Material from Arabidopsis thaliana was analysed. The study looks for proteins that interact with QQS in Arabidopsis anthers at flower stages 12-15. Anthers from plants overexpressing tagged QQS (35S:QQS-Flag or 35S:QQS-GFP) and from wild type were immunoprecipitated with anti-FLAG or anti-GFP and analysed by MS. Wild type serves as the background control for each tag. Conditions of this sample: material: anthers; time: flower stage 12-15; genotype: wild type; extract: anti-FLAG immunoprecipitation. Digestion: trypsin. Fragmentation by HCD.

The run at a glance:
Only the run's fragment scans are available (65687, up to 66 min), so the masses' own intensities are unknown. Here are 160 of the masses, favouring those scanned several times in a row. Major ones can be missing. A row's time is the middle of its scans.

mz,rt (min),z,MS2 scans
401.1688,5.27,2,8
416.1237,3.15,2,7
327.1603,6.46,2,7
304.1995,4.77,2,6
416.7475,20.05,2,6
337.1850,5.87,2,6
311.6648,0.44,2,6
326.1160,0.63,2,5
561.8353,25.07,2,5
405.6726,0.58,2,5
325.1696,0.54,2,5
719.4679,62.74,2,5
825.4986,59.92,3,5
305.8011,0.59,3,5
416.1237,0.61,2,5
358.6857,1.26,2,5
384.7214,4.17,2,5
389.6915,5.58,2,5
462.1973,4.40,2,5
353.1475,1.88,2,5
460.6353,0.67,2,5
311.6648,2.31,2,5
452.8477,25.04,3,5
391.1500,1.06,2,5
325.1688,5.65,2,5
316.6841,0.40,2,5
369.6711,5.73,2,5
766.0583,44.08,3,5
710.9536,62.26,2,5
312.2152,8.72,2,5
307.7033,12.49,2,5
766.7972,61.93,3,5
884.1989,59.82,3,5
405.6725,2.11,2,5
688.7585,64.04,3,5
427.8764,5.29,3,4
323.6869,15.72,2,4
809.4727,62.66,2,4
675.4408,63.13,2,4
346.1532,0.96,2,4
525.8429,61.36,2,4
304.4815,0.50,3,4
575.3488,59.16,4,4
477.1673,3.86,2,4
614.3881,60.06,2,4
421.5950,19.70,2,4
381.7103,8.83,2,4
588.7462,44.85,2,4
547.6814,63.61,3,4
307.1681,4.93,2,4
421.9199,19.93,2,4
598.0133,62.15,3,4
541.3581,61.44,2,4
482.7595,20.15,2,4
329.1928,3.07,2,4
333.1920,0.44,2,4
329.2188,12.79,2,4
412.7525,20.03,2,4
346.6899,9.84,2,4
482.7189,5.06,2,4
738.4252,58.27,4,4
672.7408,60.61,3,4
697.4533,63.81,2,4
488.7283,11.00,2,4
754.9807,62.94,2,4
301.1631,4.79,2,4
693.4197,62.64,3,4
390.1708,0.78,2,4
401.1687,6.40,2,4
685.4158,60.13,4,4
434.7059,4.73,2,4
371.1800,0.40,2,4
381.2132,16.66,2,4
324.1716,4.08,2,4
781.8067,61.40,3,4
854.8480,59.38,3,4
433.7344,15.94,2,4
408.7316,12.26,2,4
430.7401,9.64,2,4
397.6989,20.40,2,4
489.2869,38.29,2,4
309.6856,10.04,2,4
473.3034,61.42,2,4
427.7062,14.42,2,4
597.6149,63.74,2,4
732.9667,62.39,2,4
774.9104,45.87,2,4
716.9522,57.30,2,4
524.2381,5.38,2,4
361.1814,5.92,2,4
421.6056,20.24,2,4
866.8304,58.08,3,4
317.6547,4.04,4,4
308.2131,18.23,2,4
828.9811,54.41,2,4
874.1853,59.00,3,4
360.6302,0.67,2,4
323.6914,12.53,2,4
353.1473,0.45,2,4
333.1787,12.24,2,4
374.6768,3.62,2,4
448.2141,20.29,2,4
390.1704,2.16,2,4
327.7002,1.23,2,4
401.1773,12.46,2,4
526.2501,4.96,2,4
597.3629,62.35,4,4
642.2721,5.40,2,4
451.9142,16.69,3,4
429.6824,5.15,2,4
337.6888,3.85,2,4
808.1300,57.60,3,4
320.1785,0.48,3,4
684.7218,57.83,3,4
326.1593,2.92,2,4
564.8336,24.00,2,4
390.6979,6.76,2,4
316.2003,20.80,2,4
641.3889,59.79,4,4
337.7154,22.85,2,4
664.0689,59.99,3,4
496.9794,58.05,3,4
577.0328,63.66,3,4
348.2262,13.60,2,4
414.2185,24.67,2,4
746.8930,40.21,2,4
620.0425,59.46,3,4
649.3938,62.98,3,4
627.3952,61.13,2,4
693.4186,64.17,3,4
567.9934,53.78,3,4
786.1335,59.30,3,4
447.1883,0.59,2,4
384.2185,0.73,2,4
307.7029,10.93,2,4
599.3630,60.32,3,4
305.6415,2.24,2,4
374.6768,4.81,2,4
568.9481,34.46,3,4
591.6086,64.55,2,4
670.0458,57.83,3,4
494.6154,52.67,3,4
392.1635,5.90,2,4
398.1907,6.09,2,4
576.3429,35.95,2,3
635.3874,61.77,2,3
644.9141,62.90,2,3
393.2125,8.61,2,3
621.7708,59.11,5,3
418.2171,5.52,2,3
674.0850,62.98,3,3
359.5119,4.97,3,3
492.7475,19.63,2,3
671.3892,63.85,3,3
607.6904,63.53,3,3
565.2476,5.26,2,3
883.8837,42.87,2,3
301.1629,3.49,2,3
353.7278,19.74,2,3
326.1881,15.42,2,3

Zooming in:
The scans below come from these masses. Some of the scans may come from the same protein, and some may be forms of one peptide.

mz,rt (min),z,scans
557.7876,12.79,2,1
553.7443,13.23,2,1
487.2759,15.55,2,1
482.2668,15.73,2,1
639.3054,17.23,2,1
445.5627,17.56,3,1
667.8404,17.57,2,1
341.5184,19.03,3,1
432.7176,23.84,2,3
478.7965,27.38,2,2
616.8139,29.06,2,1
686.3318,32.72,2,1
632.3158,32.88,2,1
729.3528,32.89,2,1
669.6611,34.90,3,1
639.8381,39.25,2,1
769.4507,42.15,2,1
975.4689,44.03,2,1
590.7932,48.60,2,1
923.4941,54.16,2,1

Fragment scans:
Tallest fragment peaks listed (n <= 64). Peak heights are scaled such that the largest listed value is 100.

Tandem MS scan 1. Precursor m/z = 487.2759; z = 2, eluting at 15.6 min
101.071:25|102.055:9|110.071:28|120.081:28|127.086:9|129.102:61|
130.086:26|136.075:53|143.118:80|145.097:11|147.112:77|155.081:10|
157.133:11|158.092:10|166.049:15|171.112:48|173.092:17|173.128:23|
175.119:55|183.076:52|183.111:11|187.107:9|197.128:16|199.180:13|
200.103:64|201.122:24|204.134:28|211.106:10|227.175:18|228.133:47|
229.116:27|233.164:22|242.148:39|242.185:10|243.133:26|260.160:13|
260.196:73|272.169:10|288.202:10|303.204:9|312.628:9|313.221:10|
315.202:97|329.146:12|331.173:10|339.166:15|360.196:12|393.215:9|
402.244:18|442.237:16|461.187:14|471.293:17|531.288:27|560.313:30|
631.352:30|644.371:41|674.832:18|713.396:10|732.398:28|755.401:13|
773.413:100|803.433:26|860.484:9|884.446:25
Annotated peaks: 175.119 -> y1; 360.196 -> y3; 560.313 -> y5; 631.352 -> y6; 732.398 -> y7; 803.433 -> y8; 171.112 -> b2; 242.148 -> b3; 158.092 -> y1-NH3; 393.215 -> y8-H2O++; 143.118 -> a2; 101.071 -> immonium Q
Proposed sequence: GLATASLQGR
Estimated confidence: 99%
Not ruled out: none

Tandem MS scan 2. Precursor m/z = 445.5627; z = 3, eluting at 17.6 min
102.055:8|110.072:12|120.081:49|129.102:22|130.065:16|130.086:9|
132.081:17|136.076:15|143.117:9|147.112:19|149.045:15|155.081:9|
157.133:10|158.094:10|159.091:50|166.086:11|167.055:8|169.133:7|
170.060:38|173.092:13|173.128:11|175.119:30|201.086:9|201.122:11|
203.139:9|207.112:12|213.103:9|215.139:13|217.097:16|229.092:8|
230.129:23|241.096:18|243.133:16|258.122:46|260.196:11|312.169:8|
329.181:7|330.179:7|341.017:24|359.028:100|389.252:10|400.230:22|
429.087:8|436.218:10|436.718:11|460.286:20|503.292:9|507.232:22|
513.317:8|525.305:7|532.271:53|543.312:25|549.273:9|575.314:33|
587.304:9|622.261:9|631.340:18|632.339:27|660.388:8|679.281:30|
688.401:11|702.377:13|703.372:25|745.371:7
Annotated peaks: 175.119 -> y1; 507.232 -> y4; 622.261 -> y5; 679.281 -> y6; 543.312 -> b5; 158.094 -> y1-NH3; 525.305 -> b5-H2O; 102.055 -> immonium E
Proposed sequence: KETLALGDSNMR
Estimated confidence: 90%
Not ruled out: none

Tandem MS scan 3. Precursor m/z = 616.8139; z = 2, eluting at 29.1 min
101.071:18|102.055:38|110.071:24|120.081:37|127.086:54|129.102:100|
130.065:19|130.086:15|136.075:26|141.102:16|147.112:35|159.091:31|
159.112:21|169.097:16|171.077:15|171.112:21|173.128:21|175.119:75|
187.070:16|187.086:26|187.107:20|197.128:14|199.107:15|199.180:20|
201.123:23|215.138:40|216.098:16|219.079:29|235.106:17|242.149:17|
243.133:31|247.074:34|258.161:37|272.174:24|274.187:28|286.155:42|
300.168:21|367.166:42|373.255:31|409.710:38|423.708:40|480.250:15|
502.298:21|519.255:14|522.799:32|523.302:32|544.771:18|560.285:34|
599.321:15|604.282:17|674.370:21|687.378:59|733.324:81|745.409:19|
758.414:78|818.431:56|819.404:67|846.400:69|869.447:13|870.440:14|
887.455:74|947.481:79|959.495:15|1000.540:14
Annotated peaks: 175.119 -> y1; 519.255 -> y4; 818.431 -> y7; 947.481 -> y8; 286.155 -> b2; 258.161 -> a2; 101.071 -> immonium Q; 102.055 -> immonium E; 159.091 -> immonium W
Proposed sequence: VWESLVQSER
Estimated confidence: 90%
Not ruled out: none
Further peaks fit a co-eluting peptide: ISHHEEIIEAANEVVR (3+, m/z 615.99): 201.123 -> b2; 274.187 -> y2; 373.255 -> y3; 502.298 -> y4; 604.282 -> b5; 687.378 -> y6; 733.324 -> b6; 758.414 -> y7; 887.455 -> y8; 959.495 -> b8; 1000.540 -> y9

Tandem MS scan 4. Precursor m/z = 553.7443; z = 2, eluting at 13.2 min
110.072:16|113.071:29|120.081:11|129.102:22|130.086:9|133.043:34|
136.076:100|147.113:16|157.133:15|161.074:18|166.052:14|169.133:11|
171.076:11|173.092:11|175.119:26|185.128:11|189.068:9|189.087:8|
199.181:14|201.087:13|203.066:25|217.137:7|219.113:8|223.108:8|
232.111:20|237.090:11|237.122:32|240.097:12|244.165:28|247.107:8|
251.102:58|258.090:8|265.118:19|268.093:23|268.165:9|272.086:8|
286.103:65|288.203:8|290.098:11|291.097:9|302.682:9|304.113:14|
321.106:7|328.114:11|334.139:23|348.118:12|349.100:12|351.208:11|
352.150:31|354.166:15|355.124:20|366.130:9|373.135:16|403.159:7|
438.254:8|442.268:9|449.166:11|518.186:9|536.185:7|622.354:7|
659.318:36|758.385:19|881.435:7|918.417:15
Annotated peaks: 147.113 -> y1; 244.165 -> y2; 442.268 -> y4; 659.318 -> y6; 758.385 -> y7; 918.417 -> y8; 189.068 -> b2; 349.100 -> b3; 129.102 -> y1-H2O; 130.086 -> y1-NH3; 161.074 -> a2; 321.106 -> a3; 133.043 -> immonium C(cam)
Proposed sequence: GMC(+57.02)VGC(+57.02)PTPK
Estimated confidence: 99%
Not ruled out: none

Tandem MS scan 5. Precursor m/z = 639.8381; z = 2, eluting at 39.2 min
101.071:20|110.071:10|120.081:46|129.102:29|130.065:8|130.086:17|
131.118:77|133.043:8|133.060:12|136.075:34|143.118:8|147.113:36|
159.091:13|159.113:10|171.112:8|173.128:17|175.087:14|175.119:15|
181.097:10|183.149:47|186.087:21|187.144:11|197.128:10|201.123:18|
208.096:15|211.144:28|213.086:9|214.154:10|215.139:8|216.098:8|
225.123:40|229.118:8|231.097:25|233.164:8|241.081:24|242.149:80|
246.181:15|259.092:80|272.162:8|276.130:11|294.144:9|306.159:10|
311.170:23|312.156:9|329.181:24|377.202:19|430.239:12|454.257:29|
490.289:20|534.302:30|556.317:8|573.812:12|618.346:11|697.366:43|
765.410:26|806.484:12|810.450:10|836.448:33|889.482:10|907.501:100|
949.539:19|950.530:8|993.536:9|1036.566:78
Annotated peaks: 175.119 -> y1; 534.302 -> y4; 697.366 -> y5; 810.450 -> y6; 907.501 -> y7; 454.257 -> y7++; 259.092 -> b2; 241.081 -> b2-H2O; 231.097 -> a2; 136.075 -> immonium Y
Proposed sequence: EEIPIYPVYR
Estimated confidence: 95%
Not ruled out: none

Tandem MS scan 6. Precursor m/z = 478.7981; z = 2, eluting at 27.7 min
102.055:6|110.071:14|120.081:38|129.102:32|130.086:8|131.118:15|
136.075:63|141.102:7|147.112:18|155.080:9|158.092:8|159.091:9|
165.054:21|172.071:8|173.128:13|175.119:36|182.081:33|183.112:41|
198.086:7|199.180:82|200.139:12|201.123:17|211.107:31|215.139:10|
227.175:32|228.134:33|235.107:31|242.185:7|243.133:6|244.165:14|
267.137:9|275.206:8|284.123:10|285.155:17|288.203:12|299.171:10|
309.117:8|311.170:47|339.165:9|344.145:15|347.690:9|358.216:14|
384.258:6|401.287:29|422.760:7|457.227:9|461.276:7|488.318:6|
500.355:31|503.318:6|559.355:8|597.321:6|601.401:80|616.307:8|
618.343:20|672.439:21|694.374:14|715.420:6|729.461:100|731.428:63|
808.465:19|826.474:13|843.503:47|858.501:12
Annotated peaks: 175.119 -> y1; 288.203 -> y2; 401.287 -> y3; 500.355 -> y4; 601.401 -> y5; 672.439 -> y6; 729.461 -> y7; 843.503 -> y8; 228.134 -> b2; 285.155 -> b3; 158.092 -> y1-NH3; 384.258 -> y3-NH3; 826.474 -> y8-NH3; 211.107 -> b2-NH3; 339.165 -> b4-NH3; 200.139 -> a2
Proposed sequence: LNGATVLLR
Estimated confidence: 99%
Not ruled out: none

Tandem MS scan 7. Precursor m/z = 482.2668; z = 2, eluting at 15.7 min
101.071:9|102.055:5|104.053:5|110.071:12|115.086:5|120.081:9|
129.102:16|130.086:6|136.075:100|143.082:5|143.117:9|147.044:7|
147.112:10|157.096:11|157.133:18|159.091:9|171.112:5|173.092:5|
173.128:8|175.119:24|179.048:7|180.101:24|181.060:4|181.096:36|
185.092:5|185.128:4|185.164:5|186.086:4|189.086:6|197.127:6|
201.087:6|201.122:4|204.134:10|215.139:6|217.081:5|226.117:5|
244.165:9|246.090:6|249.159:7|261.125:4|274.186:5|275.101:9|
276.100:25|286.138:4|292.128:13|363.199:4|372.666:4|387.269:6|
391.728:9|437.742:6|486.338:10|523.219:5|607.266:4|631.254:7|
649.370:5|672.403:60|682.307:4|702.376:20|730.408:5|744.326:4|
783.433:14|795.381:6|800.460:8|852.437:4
Annotated peaks: 175.119 -> y1; 274.186 -> y2; 387.269 -> y3; 486.338 -> y4; 672.403 -> y6; 800.460 -> y7; 292.128 -> b2; 783.433 -> y7-NH3; 391.728 -> y7-H2O++; 275.101 -> b2-NH3; 286.138 -> internal-GEV; 101.071 -> immonium Q; 102.055 -> immonium E; 136.075 -> immonium Y
Proposed sequence: YQGEVIVR
Estimated confidence: 99%
Not ruled out: none

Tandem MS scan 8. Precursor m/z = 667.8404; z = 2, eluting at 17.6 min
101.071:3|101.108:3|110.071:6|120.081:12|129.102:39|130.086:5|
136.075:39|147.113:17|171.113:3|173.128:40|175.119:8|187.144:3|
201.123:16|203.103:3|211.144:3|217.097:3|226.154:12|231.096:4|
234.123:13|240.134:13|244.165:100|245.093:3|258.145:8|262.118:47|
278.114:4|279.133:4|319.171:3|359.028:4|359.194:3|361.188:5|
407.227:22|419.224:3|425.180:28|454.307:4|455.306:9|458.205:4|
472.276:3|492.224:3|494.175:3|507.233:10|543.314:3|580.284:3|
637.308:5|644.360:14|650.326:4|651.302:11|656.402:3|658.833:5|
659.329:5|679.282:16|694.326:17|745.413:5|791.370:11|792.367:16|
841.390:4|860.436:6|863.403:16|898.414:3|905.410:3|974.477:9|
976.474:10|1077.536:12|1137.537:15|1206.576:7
The same neutral mass as scan 2, in a different charge state and at about the same time. Shared peaks include scan 2's b5, y1, y4 and y6.
Annotated peaks: 175.119 -> y1; 507.233 -> y4; 679.282 -> y6; 792.367 -> y7; 863.403 -> y8; 1077.536 -> y10; 1206.576 -> y11; 258.145 -> b2; 359.194 -> b3; 472.276 -> b4; 543.314 -> b5; 656.402 -> b6; 240.134 -> b2-H2O; 101.108 -> a1; 658.833 -> parent-H2O++; 659.329 -> parent-NH3++
Proposed sequence: KETLALGDSNMR
Estimated confidence: 99%
Not ruled out: none
Further peaks fit a co-eluting peptide: FNVANPTTGC(+57.02)QK (2+, m/z 668.82): 147.113 -> y1; 262.118 -> b2; 361.188 -> b3; 492.224 -> y4; 791.370 -> y7; 905.410 -> y8

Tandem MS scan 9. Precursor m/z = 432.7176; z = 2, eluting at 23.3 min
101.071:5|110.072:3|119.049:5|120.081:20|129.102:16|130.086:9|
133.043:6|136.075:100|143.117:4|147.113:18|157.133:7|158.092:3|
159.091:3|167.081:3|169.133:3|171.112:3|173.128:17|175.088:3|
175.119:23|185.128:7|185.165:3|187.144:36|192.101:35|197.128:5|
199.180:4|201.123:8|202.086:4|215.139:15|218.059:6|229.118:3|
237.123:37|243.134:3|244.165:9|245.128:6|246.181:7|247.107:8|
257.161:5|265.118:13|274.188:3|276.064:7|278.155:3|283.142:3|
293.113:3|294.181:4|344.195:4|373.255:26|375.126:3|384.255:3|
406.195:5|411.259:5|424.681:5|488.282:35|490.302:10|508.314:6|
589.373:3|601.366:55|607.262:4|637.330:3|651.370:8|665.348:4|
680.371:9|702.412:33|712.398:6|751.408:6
Annotated peaks: 147.113 -> y1; 246.181 -> y2; 490.302 -> y4; 589.373 -> y5; 276.064 -> b2; 129.102 -> y1-H2O; 130.086 -> y1-NH3; 133.043 -> a1; 120.081 -> immonium F
Proposed sequence: C(+57.02)DVPFVK
Estimated confidence: 90%
Not ruled out: none

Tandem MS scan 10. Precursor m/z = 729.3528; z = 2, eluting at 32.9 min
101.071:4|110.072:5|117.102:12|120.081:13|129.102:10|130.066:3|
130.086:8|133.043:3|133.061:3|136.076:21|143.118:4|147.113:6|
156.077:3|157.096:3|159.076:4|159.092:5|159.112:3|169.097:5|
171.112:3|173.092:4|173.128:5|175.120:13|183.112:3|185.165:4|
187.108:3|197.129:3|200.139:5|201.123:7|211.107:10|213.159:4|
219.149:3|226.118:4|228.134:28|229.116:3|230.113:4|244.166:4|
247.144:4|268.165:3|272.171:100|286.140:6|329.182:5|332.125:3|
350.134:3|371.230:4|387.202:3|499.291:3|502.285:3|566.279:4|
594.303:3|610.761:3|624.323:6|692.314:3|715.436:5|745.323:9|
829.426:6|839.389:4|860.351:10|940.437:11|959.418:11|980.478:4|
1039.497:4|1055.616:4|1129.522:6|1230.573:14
Annotated peaks: 175.120 -> y1; 272.171 -> y2; 387.202 -> y3; 745.323 -> y6; 860.351 -> y7; 959.418 -> y8; 1129.522 -> y10; 1230.573 -> y11; 228.134 -> b2; 329.182 -> b3; 499.291 -> b5; 211.107 -> b2-NH3; 200.139 -> a2; 143.118 -> internal-GL-CO; 159.076 -> internal-TG; 171.112 -> internal-GL; 185.165 -> internal-LV-CO; 213.159 -> internal-LV; 230.113 -> internal-QT; 371.230 -> internal-TGLV; 101.071 -> immonium Q; 159.092 -> immonium W
Proposed sequence: VQTGLVDGWDDPR
Estimated confidence: 99%
Not ruled out: none

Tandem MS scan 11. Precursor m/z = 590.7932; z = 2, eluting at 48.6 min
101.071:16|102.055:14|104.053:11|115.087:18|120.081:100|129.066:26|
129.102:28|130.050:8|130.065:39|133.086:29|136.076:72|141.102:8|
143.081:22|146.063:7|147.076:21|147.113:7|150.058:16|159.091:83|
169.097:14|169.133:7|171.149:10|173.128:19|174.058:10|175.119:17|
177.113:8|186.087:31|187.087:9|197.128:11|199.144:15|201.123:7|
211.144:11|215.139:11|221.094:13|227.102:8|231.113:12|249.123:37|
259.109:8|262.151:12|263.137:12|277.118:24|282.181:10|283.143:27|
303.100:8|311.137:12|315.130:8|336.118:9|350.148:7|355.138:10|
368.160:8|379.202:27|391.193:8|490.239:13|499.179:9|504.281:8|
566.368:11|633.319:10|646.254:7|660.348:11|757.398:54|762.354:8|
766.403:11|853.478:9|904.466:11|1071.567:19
Annotated peaks: 175.119 -> y1; 490.239 -> y3; 660.348 -> y5; 757.398 -> y6; 379.202 -> y6++; 904.466 -> y7; 277.118 -> b2; 259.109 -> b2-H2O; 102.055 -> a1; 249.123 -> a2; 120.081 -> immonium F; 159.091 -> immonium W
Proposed sequence: EFFPAVWER
Estimated confidence: 95%
Not ruled out: none

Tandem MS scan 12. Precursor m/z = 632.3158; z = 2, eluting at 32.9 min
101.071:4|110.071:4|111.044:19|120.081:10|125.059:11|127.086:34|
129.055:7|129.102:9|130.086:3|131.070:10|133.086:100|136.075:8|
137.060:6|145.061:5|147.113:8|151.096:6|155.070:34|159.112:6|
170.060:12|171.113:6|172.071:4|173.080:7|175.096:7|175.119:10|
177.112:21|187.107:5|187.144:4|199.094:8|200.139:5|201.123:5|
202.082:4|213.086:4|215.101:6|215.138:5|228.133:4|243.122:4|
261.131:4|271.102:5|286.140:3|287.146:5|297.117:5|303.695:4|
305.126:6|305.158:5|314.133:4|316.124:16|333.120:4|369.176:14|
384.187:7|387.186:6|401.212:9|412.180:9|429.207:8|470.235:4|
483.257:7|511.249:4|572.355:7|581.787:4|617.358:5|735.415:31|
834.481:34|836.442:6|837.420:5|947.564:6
Annotated peaks: 147.113 -> y1; 837.420 -> y8; 581.787 -> y11++; 314.133 -> b3; 129.102 -> y1-H2O; 130.086 -> y1-NH3; 171.113 -> a2; 286.140 -> a3; 120.081 -> immonium F
Proposed sequence: TPDLNAFADATK
Estimated confidence: 90%
Not ruled out: none

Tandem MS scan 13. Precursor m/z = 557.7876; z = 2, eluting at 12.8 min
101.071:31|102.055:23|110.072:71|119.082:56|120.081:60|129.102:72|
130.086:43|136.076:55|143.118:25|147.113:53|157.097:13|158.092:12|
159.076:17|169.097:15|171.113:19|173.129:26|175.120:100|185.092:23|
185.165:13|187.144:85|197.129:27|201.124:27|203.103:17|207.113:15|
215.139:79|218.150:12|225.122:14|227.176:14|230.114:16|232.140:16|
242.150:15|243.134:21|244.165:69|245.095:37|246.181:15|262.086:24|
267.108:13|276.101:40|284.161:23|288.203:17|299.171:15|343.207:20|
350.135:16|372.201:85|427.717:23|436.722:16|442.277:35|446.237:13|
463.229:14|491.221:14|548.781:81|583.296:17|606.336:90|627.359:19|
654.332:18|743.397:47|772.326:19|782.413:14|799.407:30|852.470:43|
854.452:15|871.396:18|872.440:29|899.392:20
Annotated peaks: 175.120 -> y1; 606.336 -> y5; 743.397 -> y6; 372.201 -> y6++; 872.440 -> y7; 436.722 -> y7++; 243.134 -> b2; 158.092 -> y1-NH3; 427.717 -> y7-H2O++; 225.122 -> b2-H2O; 491.221 -> b4-H2O; 102.055 -> a1; 215.139 -> a2; 548.781 -> parent-H2O++; 101.071 -> immonium Q; 110.072 -> immonium H; 120.081 -> immonium F
Proposed sequence: ELEHGQFVR
Estimated confidence: 65%
Not ruled out: another sequence or form (35%)

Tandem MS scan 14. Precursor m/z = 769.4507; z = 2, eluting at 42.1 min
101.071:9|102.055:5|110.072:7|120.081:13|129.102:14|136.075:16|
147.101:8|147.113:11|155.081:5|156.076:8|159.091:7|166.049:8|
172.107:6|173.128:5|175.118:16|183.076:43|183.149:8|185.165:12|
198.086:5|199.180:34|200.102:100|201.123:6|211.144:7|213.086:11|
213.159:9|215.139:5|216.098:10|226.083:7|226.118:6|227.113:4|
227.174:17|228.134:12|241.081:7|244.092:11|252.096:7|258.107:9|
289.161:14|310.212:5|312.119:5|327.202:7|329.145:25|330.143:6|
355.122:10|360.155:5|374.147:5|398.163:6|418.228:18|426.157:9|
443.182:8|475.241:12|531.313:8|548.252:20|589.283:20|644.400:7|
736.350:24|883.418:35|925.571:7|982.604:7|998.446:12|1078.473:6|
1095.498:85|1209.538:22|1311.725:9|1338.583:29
Annotated peaks: 147.113 -> y1; 418.228 -> y4; 531.313 -> y5; 644.400 -> y6; 925.571 -> y9; 1311.725 -> y14; 227.174 -> b2; 129.102 -> y1-H2O; 310.212 -> b3-H2O; 199.180 -> a2
Proposed sequence: IITGGNGPALLIN(+0.98)GVK
Estimated confidence: 85%
Not ruled out: another sequence or form (15%)

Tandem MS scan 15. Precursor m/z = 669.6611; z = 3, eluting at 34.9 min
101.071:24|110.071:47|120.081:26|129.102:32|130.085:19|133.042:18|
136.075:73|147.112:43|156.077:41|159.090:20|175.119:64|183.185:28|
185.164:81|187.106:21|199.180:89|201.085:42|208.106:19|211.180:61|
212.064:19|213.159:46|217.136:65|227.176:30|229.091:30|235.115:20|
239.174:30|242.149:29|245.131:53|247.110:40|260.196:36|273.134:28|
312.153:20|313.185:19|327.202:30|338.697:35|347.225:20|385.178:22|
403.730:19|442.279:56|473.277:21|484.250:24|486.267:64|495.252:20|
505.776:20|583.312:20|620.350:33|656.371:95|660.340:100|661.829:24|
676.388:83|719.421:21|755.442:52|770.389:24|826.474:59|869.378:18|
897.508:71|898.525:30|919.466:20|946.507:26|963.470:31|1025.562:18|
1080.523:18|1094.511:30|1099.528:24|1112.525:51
Annotated peaks: 175.119 -> y1; 442.279 -> y4; 676.388 -> y6; 338.697 -> y6++; 919.466 -> y8; 213.159 -> b2; 327.202 -> b3; 185.164 -> a2; 101.071 -> immonium Q; 110.071 -> immonium H; 133.042 -> immonium C(cam); 159.090 -> immonium W
Proposed sequence: VINWC(+57.02)GC(+57.02)VVQDPHPAVR
Estimated confidence: 90%
Not ruled out: none

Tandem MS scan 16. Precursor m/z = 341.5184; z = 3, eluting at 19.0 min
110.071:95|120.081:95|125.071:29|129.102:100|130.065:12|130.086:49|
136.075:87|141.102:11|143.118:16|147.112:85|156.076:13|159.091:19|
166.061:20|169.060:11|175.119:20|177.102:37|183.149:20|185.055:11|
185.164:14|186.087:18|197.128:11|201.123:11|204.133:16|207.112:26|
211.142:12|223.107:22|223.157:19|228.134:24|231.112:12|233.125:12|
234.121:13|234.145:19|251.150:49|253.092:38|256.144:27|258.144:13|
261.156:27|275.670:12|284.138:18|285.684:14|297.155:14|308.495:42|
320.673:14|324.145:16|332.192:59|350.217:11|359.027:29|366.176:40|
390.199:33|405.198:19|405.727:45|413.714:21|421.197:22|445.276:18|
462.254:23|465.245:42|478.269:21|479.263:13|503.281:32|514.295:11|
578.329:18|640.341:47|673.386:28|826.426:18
Annotated peaks: 147.112 -> y1; 204.133 -> y2; 261.156 -> y3; 390.199 -> y4; 503.281 -> y5; 640.341 -> y6; 320.673 -> y6++; 826.426 -> y7; 413.714 -> y7++; 308.495 -> y8+++; 197.128 -> b2; 129.102 -> y1-H2O; 130.086 -> y1-NH3; 405.198 -> y7-NH3++; 421.197 -> internal-PWH; 110.071 -> immonium H; 159.091 -> immonium W
Proposed sequence: VPWHIEGGK
Estimated confidence: 99%
Not ruled out: none
Further peaks fit a co-eluting peptide: VLHDLLGQK (3+, m/z 341.54): 332.192 -> y3; 350.217 -> b3; 445.276 -> y4; 465.245 -> b4; 578.329 -> b5; 673.386 -> y6

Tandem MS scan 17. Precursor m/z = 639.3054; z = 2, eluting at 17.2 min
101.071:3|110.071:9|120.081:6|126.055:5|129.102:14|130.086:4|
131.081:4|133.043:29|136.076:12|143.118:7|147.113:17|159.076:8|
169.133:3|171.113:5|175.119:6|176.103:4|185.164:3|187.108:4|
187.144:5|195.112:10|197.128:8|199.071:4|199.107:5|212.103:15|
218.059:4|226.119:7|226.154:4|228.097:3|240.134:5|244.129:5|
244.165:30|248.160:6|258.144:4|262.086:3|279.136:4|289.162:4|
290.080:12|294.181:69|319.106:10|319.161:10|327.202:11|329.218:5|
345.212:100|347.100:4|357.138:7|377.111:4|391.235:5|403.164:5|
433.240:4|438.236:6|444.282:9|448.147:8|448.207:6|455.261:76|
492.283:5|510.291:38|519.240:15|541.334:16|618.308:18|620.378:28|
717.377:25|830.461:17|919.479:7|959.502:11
Annotated peaks: 147.113 -> y1; 319.161 -> y3; 448.207 -> y4; 519.240 -> y5; 618.308 -> y6; 717.377 -> y7; 830.461 -> y8; 959.502 -> y9; 159.076 -> b2; 319.106 -> b3; 448.147 -> b4; 129.102 -> y1-H2O; 130.086 -> y1-NH3; 244.129 -> y2-H2O; 131.081 -> a2; 133.043 -> immonium C(cam)
Proposed sequence: TGC(+57.02)EIVVAEGDK
Estimated confidence: 99%
Not ruled out: none

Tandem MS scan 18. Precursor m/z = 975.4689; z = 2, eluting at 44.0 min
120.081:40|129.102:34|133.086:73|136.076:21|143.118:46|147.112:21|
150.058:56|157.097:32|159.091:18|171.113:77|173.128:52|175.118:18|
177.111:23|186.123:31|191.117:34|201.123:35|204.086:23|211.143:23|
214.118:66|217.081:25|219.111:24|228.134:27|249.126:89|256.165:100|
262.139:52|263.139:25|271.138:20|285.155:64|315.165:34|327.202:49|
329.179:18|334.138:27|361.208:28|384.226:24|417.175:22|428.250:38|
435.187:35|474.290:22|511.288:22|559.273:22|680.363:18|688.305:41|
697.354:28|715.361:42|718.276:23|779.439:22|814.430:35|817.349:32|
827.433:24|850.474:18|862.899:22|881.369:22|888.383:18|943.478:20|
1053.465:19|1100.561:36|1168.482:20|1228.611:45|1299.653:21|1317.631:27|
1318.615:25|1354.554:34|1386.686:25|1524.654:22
Annotated peaks: 147.112 -> y1; 262.139 -> y2; 361.208 -> y3; 474.290 -> y4; 850.474 -> y8; 1100.561 -> y10; 1228.611 -> y12; 1299.653 -> y13; 1386.686 -> y14; 219.111 -> b2; 334.138 -> b3; 435.187 -> b4; 129.102 -> y1-H2O; 417.175 -> b4-H2O; 191.117 -> a2; 120.081 -> immonium F; 136.076 -> immonium Y
Proposed sequence: AFDTESAGASYATGFIVDK
Estimated confidence: 90%
Not ruled out: none

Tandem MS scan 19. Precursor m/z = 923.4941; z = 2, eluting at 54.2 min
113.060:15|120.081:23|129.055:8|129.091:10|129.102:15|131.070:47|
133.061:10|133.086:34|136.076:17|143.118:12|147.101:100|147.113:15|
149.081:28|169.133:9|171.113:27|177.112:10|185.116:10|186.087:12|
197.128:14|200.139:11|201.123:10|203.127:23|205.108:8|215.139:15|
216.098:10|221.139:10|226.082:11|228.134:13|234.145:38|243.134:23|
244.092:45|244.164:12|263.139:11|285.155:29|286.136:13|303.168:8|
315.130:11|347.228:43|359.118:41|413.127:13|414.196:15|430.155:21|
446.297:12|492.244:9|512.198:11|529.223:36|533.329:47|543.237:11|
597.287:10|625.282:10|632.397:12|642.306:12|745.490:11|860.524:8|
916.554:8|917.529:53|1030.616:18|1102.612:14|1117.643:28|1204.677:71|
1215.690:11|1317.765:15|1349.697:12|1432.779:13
Annotated peaks: 147.113 -> y1; 234.145 -> y2; 347.228 -> y3; 446.297 -> y4; 533.329 -> y5; 632.397 -> y6; 917.529 -> y9; 1030.616 -> y10; 1117.643 -> y11; 1204.677 -> y12; 1317.765 -> y13; 1432.779 -> y14; 171.113 -> b2; 285.155 -> b3; 414.196 -> b4; 529.223 -> b5; 642.306 -> b6; 129.102 -> y1-H2O; 512.198 -> b5-NH3; 625.282 -> b6-NH3; 143.118 -> a2; 186.087 -> internal-AN; 201.123 -> internal-IS; 216.098 -> internal-NE-CO; 226.082 -> internal-NE-H2O; 244.092 -> internal-NE; 315.130 -> internal-ANE; 359.118 -> internal-NED; 430.155 -> internal-ANED
Proposed sequence: VANEDISSLGDLVSVLSK
Estimated confidence: 99%
Not ruled out: none

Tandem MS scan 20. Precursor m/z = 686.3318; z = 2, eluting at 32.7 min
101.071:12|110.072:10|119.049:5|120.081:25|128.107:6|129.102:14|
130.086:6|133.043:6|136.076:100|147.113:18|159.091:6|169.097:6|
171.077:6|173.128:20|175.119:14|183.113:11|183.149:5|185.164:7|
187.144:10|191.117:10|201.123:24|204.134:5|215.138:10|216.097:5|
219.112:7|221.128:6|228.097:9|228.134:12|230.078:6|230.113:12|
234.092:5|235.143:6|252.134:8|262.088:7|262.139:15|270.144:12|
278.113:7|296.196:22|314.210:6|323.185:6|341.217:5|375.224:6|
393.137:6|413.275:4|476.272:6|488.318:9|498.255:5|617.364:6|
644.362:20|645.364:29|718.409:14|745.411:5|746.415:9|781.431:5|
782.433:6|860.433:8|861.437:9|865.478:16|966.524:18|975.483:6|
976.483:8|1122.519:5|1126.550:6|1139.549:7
Annotated peaks: 175.119 -> y1; 488.318 -> y4; 617.364 -> y5; 718.409 -> y6; 865.478 -> y7; 966.524 -> y8; 1126.550 -> y9; 228.097 -> b3-H2O; 120.081 -> immonium F; 133.043 -> immonium C(cam)
Proposed sequence: GSTC(+57.02)TFTESIIR
Estimated confidence: 99%
Not ruled out: none

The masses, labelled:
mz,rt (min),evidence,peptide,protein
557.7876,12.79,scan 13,ELEHGQFVR (uncertain),"DEGP7, if the peptide is right"
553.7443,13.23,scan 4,GMC(+57.02)VGC(+57.02)PTPK,At1g78820
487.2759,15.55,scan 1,GLATASLQGR,FPGS1
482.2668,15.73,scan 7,YQGEVIVR,At5g26710
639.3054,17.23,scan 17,TGC(+57.02)EIVVAEGDK,CPFTSY
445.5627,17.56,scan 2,KETLALGDSNMR,At5g26710
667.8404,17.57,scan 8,KETLALGDSNMR,At5g26710
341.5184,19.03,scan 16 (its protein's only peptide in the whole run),VPWHIEGGK,At1g29470 (or a close relative) (rests on one peptide)
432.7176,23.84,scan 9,C(+57.02)DVPFVK,At5g26710
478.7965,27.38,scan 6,LNGATVLLR,At5g26710
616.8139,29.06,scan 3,VWESLVQSER,FPGS1
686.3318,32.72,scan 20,GSTC(+57.02)TFTESIIR,FPGS1
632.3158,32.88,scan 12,TPDLNAFADATK,DEGP7
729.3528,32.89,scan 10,VQTGLVDGWDDPR,At5g26710
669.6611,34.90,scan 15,VINWC(+57.02)GC(+57.02)VVQDPHPAVR,DEGP7
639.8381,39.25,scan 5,EEIPIYPVYR,DEGP7
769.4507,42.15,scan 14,IITGGNGPALLIN(+0.98)GVK,DEGP7
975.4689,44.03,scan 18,AFDTESAGASYATGFIVDK,DEGP7
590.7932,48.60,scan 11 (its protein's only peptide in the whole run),EFFPAVWER,STP6 (rests on one peptide)
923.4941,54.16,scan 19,VANEDISSLGDLVSVLSK,DEGP7

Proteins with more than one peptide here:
- Scans 1, 3 and 20: 3 peptides of Folylpolyglutamate synthase (FPGS1, F4K2A1). These scans cover residues 124-135, 354-363 and 504-513 of its 571 residues.
- Scans 2, 6, 7, 8, 9 and 10: 5 peptides of Glutamate--tRNA ligase, cytoplasmic (At5g26710, O82462). These scans cover residues 50-58, 244-251, 458-470, 667-678 and 696-702 of its 719 residues.
- Scans 5, 12, 14, 15, 18 and 19: 6 peptides of Protease Do-like 7 (DEGP7, Q8RY22). These scans cover residues 63-81, 108-117, 428-445, 834-849, 974-990 and 1032-1043 of its 1097 residues. Scan 13 may belong here too.